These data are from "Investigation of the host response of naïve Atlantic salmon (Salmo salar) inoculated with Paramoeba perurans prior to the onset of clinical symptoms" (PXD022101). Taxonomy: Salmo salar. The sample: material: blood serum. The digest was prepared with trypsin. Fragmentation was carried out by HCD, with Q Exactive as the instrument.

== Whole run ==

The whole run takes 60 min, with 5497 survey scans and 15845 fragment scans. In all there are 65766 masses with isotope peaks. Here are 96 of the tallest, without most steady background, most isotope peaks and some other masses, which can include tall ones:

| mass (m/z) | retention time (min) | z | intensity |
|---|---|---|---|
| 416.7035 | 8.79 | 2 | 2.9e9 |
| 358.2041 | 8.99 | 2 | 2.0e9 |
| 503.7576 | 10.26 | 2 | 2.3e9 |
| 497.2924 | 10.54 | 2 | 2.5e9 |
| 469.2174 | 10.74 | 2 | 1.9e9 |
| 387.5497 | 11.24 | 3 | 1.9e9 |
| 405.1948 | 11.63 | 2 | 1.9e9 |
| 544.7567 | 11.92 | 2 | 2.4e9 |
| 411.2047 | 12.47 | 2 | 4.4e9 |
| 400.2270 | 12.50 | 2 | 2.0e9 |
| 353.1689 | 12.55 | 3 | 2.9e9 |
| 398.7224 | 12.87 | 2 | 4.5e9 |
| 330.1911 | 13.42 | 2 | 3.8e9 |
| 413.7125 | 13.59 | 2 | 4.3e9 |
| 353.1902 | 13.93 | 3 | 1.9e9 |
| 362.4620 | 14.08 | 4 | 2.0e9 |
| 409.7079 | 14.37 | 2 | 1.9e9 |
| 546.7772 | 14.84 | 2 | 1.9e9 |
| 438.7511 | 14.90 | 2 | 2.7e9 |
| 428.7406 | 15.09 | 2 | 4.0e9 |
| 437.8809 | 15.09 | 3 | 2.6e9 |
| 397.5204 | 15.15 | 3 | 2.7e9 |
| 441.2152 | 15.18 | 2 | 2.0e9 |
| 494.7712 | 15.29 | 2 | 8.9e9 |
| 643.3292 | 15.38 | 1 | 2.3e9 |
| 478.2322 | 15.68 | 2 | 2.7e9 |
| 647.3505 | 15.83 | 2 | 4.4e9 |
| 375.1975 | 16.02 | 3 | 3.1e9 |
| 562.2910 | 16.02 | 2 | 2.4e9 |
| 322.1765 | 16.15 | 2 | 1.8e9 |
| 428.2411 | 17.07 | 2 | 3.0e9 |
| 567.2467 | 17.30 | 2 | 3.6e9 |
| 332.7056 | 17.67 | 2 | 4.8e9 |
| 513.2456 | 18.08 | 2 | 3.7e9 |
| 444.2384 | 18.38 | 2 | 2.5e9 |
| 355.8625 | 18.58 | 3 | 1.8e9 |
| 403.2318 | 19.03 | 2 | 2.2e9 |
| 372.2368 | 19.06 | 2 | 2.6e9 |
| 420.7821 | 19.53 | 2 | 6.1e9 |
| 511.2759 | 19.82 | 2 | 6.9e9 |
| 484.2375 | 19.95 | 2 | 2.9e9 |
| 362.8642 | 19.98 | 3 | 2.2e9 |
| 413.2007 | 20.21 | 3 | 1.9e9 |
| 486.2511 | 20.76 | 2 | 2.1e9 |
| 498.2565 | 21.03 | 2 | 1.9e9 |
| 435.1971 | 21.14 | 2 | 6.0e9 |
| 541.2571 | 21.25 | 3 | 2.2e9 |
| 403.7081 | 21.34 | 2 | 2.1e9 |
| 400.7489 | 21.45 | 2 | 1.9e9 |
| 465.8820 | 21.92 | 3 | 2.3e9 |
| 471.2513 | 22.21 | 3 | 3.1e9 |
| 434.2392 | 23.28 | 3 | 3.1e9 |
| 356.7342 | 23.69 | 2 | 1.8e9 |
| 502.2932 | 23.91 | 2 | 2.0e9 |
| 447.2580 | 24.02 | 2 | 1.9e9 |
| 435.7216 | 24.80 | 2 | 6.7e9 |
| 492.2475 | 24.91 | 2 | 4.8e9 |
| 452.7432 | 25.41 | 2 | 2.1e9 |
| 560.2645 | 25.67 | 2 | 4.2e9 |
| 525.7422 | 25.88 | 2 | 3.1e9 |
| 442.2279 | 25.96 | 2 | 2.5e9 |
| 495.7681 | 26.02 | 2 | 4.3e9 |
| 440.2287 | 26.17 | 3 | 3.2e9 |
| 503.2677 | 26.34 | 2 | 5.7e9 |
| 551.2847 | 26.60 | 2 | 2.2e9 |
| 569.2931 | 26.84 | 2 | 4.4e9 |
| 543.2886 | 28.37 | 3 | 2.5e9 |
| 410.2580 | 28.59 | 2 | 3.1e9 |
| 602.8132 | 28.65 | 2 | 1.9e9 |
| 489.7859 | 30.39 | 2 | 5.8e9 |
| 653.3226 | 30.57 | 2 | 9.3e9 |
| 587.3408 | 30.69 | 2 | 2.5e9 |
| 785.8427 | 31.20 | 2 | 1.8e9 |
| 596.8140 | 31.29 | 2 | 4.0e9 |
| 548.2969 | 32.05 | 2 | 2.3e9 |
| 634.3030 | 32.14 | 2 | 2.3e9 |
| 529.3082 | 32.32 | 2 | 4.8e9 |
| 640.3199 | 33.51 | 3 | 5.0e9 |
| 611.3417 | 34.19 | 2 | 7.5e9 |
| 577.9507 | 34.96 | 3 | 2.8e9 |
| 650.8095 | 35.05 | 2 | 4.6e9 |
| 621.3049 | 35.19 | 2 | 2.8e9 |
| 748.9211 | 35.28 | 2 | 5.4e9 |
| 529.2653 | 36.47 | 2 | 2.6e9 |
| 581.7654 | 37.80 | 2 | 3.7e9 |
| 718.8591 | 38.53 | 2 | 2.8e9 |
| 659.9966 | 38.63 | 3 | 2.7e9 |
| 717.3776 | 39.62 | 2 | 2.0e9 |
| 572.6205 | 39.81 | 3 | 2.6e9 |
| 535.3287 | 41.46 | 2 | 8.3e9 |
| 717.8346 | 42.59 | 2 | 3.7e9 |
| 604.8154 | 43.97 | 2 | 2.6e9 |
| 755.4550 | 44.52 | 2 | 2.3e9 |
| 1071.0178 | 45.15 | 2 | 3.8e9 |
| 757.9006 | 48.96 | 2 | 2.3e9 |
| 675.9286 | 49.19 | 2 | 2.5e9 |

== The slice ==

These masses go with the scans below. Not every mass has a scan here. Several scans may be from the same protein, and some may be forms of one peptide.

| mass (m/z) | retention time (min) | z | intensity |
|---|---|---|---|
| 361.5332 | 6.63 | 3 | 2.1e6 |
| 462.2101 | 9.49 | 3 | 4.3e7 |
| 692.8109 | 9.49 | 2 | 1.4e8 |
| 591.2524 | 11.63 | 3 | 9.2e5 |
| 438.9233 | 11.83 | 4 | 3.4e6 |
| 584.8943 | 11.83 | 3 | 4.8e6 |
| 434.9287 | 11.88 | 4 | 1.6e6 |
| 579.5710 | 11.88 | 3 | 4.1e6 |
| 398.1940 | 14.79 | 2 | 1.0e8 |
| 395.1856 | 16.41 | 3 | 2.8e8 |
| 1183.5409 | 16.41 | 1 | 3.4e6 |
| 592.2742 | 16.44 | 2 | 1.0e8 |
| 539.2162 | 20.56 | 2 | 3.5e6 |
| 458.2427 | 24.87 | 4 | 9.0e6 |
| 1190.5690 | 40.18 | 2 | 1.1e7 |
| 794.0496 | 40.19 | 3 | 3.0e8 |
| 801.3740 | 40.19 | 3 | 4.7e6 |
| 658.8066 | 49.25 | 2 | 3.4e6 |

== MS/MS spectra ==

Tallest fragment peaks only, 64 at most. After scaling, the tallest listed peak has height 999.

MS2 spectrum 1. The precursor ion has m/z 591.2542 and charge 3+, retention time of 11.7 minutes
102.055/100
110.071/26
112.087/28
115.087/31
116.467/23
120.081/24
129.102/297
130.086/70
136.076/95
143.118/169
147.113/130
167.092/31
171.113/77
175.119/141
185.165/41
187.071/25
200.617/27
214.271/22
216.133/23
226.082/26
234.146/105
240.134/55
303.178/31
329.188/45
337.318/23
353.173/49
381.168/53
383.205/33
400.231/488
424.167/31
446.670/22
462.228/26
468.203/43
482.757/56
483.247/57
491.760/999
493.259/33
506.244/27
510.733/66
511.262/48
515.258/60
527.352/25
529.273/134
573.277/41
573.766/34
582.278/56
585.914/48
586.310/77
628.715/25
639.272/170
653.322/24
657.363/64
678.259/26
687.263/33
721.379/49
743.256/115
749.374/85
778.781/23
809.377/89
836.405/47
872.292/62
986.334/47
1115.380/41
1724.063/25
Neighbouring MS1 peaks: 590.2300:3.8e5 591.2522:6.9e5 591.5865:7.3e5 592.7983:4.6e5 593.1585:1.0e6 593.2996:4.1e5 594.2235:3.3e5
Peak identities: immonium E (102.055) | immonium H (110.071) | immonium R-NH3 (112.087) | a1 (167.092) | y1 (175.119) | y4(2+) (200.617) | y3 (303.178) | y6(2+) (329.188) | a2 (353.173) | b2 (381.168) | y4-NH3 (383.205) | y4 (400.231) | b3 (468.203) | y9-H2O(2+) (506.244) | y5-H2O (511.262) | y9(2+) (515.258) | y5 (529.273) | y6 (657.363) | b10-NH3(2+) (678.259) | b5 (743.256) | b6 (872.292) | b7 (986.334) | b8 (1115.380)
Proposed peptide: H(+57.02)WSC(+57.02)DENEKEPGAR (weak) or (+57.02)-HWSC(+57.02)DENEKEPGAR (very weak)
Source protein: Alpha-2-HS-glycoprotein 1 (ahsg1, A0A1S3KKE9), if the peptide is right

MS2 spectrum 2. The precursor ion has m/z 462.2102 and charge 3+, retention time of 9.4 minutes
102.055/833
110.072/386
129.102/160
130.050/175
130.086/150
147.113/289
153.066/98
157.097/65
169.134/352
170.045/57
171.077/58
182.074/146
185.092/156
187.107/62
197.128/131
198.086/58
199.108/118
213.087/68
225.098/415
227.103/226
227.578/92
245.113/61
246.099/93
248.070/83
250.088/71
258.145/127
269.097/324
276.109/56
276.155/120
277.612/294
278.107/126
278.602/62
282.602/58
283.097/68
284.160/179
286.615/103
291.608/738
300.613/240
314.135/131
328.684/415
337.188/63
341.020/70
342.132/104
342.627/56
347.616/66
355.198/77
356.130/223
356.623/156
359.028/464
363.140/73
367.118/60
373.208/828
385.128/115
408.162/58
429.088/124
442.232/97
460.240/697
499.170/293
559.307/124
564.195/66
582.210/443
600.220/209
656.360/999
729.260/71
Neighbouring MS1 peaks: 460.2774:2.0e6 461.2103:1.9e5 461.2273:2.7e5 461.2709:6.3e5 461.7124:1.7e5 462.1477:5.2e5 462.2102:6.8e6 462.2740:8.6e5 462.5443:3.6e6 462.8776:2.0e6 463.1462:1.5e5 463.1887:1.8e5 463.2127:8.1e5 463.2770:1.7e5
Peak identities: immonium E (102.055) | immonium H (110.072) | y1-H2O (129.102) | y1-NH3 (130.086) | y1 (147.113) | int. SP-CO (157.097) | int. PV-CO (169.134) | int. SP (185.092) | y3(2+) (187.107) | int. PV (197.128) | int. EP-CO (199.108) | b2 (225.098) | int. EP (227.103) | int. SC(+57.02) (248.070) | b4(2+) (250.088) | y2-H2O (258.145) | y2 (276.155) | int. PVS (284.160) | b5-H2O(2+) (291.608) | b5(2+) (300.613) | int. SPE (314.135) | y6(2+) (328.684) | y3-H2O (355.198) | b6-H2O(2+) (356.130) | b6-NH3(2+) (356.623) | b3-H2O (367.118) | y3 (373.208) | b3 (385.128) | y4-H2O (442.232) | y4 (460.240) | b4 (499.170) | y5 (559.307) | b5-H2O (582.210) | b5 (600.220) | y6 (656.360) | b6 (729.260)
Proposed peptide: HSC(+57.02)NTEPVSPEK (very strong)
Source protein: Alpha-2-HS-glycoprotein 1 (ahsg1, A0A1S3KKE9)

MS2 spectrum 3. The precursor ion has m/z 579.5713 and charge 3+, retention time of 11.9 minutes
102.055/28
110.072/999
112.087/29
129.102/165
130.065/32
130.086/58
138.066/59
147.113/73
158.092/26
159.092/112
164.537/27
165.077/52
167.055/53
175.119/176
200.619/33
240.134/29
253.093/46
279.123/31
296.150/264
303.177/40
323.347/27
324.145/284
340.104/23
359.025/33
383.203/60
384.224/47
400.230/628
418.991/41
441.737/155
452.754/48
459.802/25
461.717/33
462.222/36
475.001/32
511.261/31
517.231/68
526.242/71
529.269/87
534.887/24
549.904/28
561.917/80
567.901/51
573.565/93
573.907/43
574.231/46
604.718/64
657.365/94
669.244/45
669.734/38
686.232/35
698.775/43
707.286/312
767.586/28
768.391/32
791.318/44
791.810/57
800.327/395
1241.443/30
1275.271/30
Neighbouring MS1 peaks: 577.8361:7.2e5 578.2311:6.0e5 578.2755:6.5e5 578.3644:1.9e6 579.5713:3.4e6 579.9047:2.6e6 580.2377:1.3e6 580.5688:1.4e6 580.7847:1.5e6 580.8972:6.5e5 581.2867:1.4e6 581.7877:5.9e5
Peak identities: immonium E (102.055) | immonium H (110.072) | immonium R-NH3 (112.087) | y1-NH3 (158.092) | immonium W (159.092) | y1 (175.119) | y4(2+) (200.619) | a2 (296.150) | y3 (303.177) | b2 (324.145) | y4-NH3 (383.203) | y4 (400.230) | y8(2+) (461.717) | y8(2+) iso1 (462.222) | y5-H2O (511.261) | y9-H2O(2+) (517.231) | y9(2+) (526.242) | y5 (529.269) | precursor-H2O(3+) (573.565) | b9(2+) (604.718) | y6 (657.365) | b10(2+) (669.244) | b5 (686.232) | y12-NH3(2+) (698.775) | y12(2+) (707.286) | y13-H2O(2+) (791.318) | y13-NH3(2+) (791.810) | y13(2+) (800.327)
Proposed peptide: HWSC(+57.02)DENEKEPGAR, carrying a sodium ion in place of a proton (+21.982 Da) at an undetermined site (strong)
Source protein: Alpha-2-HS-glycoprotein 1 (ahsg1, A0A1S3KKE9)

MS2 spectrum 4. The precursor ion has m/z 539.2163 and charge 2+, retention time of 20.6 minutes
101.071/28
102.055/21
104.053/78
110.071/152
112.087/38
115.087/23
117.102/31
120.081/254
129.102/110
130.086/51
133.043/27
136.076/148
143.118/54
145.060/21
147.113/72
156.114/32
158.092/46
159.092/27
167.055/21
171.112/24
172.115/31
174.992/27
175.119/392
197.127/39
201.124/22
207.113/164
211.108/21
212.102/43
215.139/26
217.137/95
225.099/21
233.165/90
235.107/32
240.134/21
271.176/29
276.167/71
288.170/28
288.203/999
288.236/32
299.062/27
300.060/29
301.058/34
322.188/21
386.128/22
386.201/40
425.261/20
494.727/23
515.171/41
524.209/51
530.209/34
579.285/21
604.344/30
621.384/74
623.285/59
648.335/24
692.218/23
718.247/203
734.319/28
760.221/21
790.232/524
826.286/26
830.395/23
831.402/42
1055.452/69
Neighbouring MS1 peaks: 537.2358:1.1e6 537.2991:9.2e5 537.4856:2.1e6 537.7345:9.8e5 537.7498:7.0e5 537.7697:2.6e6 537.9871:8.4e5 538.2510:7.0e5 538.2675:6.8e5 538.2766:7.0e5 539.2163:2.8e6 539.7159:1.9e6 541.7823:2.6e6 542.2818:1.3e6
Peak identities: immonium E (102.055) | immonium R-NH3 (112.087) | immonium F (120.081) | immonium C(cam) (133.043) | y1-NH3 (158.092) | y1 (175.119) | a2 (207.113) | b2 (235.107) | y2-NH3 (271.176) | y2 (288.203) | b3 (386.128) | y3-NH3 (386.201) | b4 (515.171) | precursor-H2O(2+) (530.209) | b6 (790.232)
Proposed peptide: SFEEC(+57.02)DIR + a sodium ion in place of a proton (+21.982 Da) (site open) (strong)
Source protein: Alpha-2-HS-glycoprotein 1 (ahsg1, A0A1S3KKE9)

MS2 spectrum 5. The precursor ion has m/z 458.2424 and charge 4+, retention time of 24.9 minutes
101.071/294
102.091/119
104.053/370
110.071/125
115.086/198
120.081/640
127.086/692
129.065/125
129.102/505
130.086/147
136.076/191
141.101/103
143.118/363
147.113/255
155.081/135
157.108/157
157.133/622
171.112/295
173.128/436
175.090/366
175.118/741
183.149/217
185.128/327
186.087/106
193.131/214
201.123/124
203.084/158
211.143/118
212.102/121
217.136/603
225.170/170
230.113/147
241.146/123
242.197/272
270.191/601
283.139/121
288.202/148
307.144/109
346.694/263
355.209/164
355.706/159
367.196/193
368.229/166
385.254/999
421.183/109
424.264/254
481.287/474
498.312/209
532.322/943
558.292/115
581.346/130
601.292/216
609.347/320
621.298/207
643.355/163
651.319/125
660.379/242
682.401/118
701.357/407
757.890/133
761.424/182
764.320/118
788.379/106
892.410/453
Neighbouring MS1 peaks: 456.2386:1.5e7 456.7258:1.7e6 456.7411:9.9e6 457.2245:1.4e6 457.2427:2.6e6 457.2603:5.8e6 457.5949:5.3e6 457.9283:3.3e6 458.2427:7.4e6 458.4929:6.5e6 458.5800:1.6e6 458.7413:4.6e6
Peak identities: immonium M (104.053) | immonium H (110.071) | immonium F (120.081) | y1-H2O (129.102) | y1-NH3 (130.086) | immonium Y (136.076) | y1 (147.113) | a2 (157.133) | b2 (185.128) | y3 (367.196) | y9(2+) (601.292) | y5 (651.319) | y11(2+) (701.357) | y12(2+) (757.890) | y6 (788.379)
Proposed peptide: LAMLSINNK(+57.02)HFHGYK (moderate)
Source protein: Alpha-2-HS-glycoprotein 1 (ahsg1, A0A1S3KKE9), if the peptide is right

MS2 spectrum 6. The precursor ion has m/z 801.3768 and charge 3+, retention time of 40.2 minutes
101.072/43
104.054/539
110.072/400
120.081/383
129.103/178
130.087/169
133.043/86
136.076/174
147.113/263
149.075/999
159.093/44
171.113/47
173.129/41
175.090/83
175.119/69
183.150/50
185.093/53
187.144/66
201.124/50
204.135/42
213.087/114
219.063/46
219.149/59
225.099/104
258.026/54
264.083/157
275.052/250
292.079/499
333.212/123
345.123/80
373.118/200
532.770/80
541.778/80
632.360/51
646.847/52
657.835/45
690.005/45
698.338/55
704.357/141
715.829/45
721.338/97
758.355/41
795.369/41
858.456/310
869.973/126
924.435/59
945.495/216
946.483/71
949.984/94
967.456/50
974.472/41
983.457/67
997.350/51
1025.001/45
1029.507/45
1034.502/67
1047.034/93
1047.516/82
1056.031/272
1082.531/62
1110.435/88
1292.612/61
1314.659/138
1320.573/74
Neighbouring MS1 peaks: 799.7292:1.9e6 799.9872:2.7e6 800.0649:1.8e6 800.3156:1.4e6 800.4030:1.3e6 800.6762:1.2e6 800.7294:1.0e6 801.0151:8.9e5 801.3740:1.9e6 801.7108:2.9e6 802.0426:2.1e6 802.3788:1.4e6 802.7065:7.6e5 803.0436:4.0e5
Peak identities: none
Proposed peptide: no confident match

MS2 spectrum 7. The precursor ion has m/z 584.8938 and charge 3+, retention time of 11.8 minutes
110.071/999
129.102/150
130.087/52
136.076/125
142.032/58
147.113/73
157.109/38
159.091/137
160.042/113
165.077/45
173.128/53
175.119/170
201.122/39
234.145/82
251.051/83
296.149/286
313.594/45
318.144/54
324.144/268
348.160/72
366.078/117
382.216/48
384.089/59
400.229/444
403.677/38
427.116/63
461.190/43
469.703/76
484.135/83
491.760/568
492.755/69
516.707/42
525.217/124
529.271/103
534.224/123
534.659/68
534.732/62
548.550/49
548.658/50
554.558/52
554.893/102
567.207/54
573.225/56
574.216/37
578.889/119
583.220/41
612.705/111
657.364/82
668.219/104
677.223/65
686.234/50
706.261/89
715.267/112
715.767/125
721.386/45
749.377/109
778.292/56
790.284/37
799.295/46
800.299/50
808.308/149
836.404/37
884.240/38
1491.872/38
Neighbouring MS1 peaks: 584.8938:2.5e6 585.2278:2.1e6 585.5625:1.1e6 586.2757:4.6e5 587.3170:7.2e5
Relative to scan 3, this peptide measures about 15.97 Da heavier. The peaks in common include that scan's b2, b5, y1, y4, y5 and y6. Shifted by that mass, divided by the ion's charge: that scan's b9(2+) to 612.705, b10(2+) to 677.223, y9(2+) to 534.224, y12(2+) to 715.267, y13(2+) to 808.308.
Peak identities: immonium H (110.071) | y1-H2O (157.109) | immonium W (159.091) | y1 (175.119) | a2 (296.149) | b2 (324.144) | y4-H2O (382.216) | y4 (400.229) | b6(2+) (427.116) | b7(2+) (484.135) | y9-H2O(2+) (525.217) | y5 (529.271) | y9(2+) (534.224) | b8(2+) (548.658) | precursor-H2O(3+) (578.889) | y10-NH3(2+) (583.220) | b9(2+) (612.705) | y6 (657.364) | b5-H2O (668.219) | b10(2+) (677.223) | b5 (686.234) | y12-H2O(2+) (706.261) | y12(2+) (715.267) | y12(2+) iso1 (715.767) | y13-H2O(2+) (799.295) | y13(2+) (808.308)
Proposed peptide: HWSC(+57.02)DENEKEPGAR plus a calcium ion in place of two protons (+37.947 Da), site not determined (strong)
Source protein: Alpha-2-HS-glycoprotein 1 (ahsg1, A0A1S3KKE9)

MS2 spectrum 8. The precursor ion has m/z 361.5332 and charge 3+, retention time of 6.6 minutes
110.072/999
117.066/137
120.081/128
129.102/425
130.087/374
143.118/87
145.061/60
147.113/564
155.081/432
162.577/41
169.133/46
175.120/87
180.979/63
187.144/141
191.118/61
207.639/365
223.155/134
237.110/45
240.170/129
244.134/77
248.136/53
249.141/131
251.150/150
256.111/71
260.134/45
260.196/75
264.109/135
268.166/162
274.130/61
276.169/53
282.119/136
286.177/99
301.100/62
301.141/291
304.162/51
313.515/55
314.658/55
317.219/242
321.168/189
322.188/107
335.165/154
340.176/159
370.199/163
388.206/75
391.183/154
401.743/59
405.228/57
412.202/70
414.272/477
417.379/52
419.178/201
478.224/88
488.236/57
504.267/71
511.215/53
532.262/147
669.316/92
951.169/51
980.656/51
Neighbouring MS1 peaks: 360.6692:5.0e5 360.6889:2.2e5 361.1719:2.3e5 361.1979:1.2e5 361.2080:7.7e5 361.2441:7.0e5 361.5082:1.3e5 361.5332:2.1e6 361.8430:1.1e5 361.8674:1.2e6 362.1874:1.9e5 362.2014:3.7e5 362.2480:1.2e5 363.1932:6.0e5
Peak identities: immonium H (110.072) | a2 (117.066) | y1-H2O (129.102) | y1-NH3 (130.087) | b2 (145.061) | y1 (147.113) | int. PG (155.081) | y4(2+) (207.639) | int. HI-CO (223.155) | int. HI (251.150) | y2 (260.196) | b3-H2O (264.109) | int. PGI (268.166) | y5(2+) (276.169) | b3 (282.119) | y8(3+) (313.515) | y3 (317.219) | b6(2+) (335.165) | int. HHI (388.206) | a4 (391.183) | b8(2+) (412.202) | y4 (414.272) | b4 (419.178) | a5 (504.267) | b5 (532.262) | b6 (669.316)
Proposed peptide: SGHHIHPGIK (very strong)
Source protein: Alpha-2-HS-glycoprotein 1 (ahsg1, A0A1S3KKE9)

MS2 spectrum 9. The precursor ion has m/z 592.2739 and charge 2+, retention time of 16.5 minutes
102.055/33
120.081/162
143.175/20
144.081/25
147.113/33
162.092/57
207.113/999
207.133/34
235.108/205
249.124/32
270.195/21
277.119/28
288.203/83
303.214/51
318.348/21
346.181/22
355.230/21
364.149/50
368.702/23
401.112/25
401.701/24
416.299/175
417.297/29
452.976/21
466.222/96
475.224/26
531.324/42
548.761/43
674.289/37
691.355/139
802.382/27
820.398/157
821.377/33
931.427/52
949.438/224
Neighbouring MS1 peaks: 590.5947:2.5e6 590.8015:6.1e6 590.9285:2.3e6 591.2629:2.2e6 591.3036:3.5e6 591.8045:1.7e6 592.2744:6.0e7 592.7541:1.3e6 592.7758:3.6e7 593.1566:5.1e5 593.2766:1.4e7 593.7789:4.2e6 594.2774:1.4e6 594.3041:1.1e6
Peak identities: immonium E (102.055) | immonium F (120.081) | y1 (147.113) | a2 (207.113) | b2 (235.108) | int. FE-CO (249.124) | int. IR (270.195) | int. FE (277.119) | y2 (303.214) | y5(2+) (346.181) | b3 (364.149) | y6-H2O(2+) (401.701) | y3 (416.299) | y7-H2O(2+) (466.222) | y7(2+) (475.224) | y4 (531.324) | y8(2+) (548.761) | y5 (691.355) | y6-H2O (802.382) | y6 (820.398) | y7-H2O (931.427) | y7 (949.438)
Proposed peptide: SFEEC(+57.02)DIRK (very strong)
Source protein: Alpha-2-HS-glycoprotein 1 (ahsg1, A0A1S3KKE9)

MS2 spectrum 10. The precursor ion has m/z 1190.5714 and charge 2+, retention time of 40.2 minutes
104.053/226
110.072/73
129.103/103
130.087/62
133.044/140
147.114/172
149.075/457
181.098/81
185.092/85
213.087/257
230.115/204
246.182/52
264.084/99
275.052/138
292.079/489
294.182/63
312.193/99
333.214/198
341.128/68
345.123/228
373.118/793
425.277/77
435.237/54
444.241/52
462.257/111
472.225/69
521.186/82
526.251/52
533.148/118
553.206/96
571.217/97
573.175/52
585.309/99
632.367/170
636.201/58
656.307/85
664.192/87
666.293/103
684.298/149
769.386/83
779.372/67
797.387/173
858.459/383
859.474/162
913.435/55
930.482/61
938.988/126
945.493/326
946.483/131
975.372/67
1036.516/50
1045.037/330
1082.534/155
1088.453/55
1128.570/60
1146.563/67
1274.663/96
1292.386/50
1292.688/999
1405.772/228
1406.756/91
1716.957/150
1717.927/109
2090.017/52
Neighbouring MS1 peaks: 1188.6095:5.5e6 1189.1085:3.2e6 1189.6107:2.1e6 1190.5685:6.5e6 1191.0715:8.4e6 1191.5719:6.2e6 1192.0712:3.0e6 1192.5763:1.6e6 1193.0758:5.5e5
Peak identities: immonium M (104.053) | immonium H (110.072) | y1-H2O (129.103) | y1-NH3 (130.087) | immonium C(cam) (133.044) | y1 (147.114) | int. SP (185.092) | int. PD (213.087) | y2 (246.182) | a2 (264.084) | b2 (292.079) | int. PTL-H2O (294.182) | int. PTL (312.193) | y3 (333.214) | int. C(+57.02)PD (373.118) | int. PTLL (425.277) | int. PLHS (435.237) | y4 (462.257) | int. C(+57.02)PTL (472.225) | int. PEGLE (526.251) | int. C(+57.02)PDC(+57.02) (533.148) | int. PDC(+57.02)PT (571.217) | y6 (632.367) | b5 (664.192) | y8 (858.459) | y17-NH3(2+) (930.482) | y9 (945.493) | b8 (975.372) | y19-NH3(2+) (1036.516) | y19(2+) (1045.037) | b9 (1088.453) | y12 (1292.688) | y13 (1405.772) | y16 (1716.957)
Proposed peptide: MC(+57.02)PDC(+57.02)PTLLPLHSPEGLESVK (very strong)
Source protein: Alpha-2-HS-glycoprotein 1 (ahsg1, A0A1S3KKE9)

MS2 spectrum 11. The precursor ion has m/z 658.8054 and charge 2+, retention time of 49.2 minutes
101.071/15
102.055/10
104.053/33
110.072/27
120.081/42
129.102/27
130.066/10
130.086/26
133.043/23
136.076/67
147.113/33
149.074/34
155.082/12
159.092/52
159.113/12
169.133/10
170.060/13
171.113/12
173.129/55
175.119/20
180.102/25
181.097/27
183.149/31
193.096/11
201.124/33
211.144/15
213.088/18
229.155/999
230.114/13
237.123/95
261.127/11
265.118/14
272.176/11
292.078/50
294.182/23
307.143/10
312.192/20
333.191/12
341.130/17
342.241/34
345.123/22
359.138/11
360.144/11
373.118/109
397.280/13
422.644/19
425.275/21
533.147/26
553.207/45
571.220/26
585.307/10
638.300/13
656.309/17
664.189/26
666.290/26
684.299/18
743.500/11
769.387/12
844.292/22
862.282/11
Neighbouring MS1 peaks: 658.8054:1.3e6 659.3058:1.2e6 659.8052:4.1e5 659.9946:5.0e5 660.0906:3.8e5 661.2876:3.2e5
Compared with scan 10, this peptide measures about 1063.53 Da lighter. The peaks in common include scan 10's b2 and b5. Moved by the same mass: that scan's y12 to 229.155 (y2 here), y13 to 342.241 (y3 here).
Peak identities: immonium M (104.053) | immonium C(cam) (133.043) | y2-H2O (211.144) | int. PD (213.088) | y2 (229.155) | b2 (292.078) | int. PTL-H2O (294.182) | int. PTL (312.192) | int. C(+57.02)PT-H2O (341.130) | y3 (342.241) | int. C(+57.02)PT (359.138) | int. C(+57.02)PD (373.118) | int. PTLL (425.275) | int. C(+57.02)PDC(+57.02) (533.147) | int. PDC(+57.02)PT (571.220) | b5 (664.189) | int. PDC(+57.02)PTL (684.299) | b7 (862.282)
Proposed peptide: MC(+57.02)PDC(+57.02)PTLLPL (very strong)
Source protein: Alpha-2-HS-glycoprotein 1 (ahsg1, A0A1S3KKE9)

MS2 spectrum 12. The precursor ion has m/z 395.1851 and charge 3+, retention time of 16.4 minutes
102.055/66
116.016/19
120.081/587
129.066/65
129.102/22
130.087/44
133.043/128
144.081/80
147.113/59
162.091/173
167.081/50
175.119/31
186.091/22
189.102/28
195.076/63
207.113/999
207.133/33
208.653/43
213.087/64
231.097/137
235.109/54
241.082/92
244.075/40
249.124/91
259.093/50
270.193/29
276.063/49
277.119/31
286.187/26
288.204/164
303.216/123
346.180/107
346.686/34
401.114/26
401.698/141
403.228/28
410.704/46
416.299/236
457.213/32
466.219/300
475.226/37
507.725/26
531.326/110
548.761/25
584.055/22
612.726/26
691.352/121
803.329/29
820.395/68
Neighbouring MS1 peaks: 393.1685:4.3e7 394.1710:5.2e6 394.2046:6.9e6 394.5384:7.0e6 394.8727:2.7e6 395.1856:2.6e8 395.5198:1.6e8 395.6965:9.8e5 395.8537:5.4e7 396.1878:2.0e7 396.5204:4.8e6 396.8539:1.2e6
Same neutral mass as scan 9, at another charge and at about the same time. Recurring here: that scan's y2, y3, y4, y5, y5(2+), y6, y7(2+) and y8(2+).
Peak identities: immonium E (102.055) | immonium F (120.081) | y1-H2O (129.102) | y1-NH3 (130.087) | immonium C(cam) (133.043) | y1 (147.113) | a2 (207.113) | y3(2+) (208.653) | int. EE-CO (231.097) | b2 (235.109) | int. EE-H2O (241.082) | int. FE-CO (249.124) | int. EE (259.093) | int. IR (270.193) | int. C(+57.02)D (276.063) | int. FE (277.119) | y2-NH3 (286.187) | y2 (303.216) | y5(2+) (346.180) | y6-H2O(2+) (401.698) | y6(2+) (410.704) | y3 (416.299) | y7-H2O(2+) (466.219) | y7(2+) (475.226) | y4 (531.326) | y8(2+) (548.761) | y5 (691.352) | y6 (820.395)
Proposed peptide: SFEEC(+57.02)DIRK (very strong)
Source protein: Alpha-2-HS-glycoprotein 1 (ahsg1, A0A1S3KKE9)

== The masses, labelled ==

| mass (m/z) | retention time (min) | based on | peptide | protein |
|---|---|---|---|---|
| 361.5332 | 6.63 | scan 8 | SGHHIHPGIK | ahsg1 |
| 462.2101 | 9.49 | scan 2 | HSC(+57.02)NTEPVSPEK | ahsg1 |
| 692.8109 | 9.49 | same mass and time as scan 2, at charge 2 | HSC(+57.02)NTEPVSPEK | ahsg1 |
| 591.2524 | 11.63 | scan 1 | H(+57.02)WSC(+57.02)DENEKEPGAR (only a guess) | ahsg1, if the peptide is right |
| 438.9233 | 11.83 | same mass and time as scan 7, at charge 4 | HWSC(+57.02)DENEKEPGAR with a calcium ion in place of two protons (+37.947 Da); the site is not settled | ahsg1 |
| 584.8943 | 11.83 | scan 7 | HWSC(+57.02)DENEKEPGAR with a calcium ion in place of two protons (+37.947 Da); the site is not settled | ahsg1 |
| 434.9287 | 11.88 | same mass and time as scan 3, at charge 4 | HWSC(+57.02)DENEKEPGAR, carrying a sodium ion in place of a proton (+21.982 Da) at an undetermined site | ahsg1 |
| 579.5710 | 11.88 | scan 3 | HWSC(+57.02)DENEKEPGAR, carrying a sodium ion in place of a proton (+21.982 Da) at an undetermined site | ahsg1 |
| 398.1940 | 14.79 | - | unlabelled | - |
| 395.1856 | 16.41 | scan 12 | SFEEC(+57.02)DIRK | ahsg1 |
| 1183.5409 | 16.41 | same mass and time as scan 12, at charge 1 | SFEEC(+57.02)DIRK | ahsg1 |
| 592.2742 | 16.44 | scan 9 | SFEEC(+57.02)DIRK | ahsg1 |
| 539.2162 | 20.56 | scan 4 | SFEEC(+57.02)DIR plus a sodium ion in place of a proton (+21.982 Da), site not determined | ahsg1 |
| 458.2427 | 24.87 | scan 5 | LAMLSINNK(+57.02)HFHGYK (uncertain) | ahsg1, if the peptide is right |
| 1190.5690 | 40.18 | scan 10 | MC(+57.02)PDC(+57.02)PTLLPLHSPEGLESVK | ahsg1 |
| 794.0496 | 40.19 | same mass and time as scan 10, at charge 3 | MC(+57.02)PDC(+57.02)PTLLPLHSPEGLESVK | ahsg1 |
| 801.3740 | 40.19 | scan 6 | unlabelled | - |
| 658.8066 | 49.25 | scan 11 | MC(+57.02)PDC(+57.02)PTLLPL | ahsg1 |

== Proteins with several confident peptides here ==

- Scans 2, 3, 4, 7, 8, 9, 10, 11 and 12: 7 peptides of Alpha-2-HS-glycoprotein 1 (ahsg1, A0A1S3KKE9). These scans cover residues 33-46, 99-107, 133-144, 148-168 and 278-287 of its 397 residues. Scans 1 and 5 may belong here too.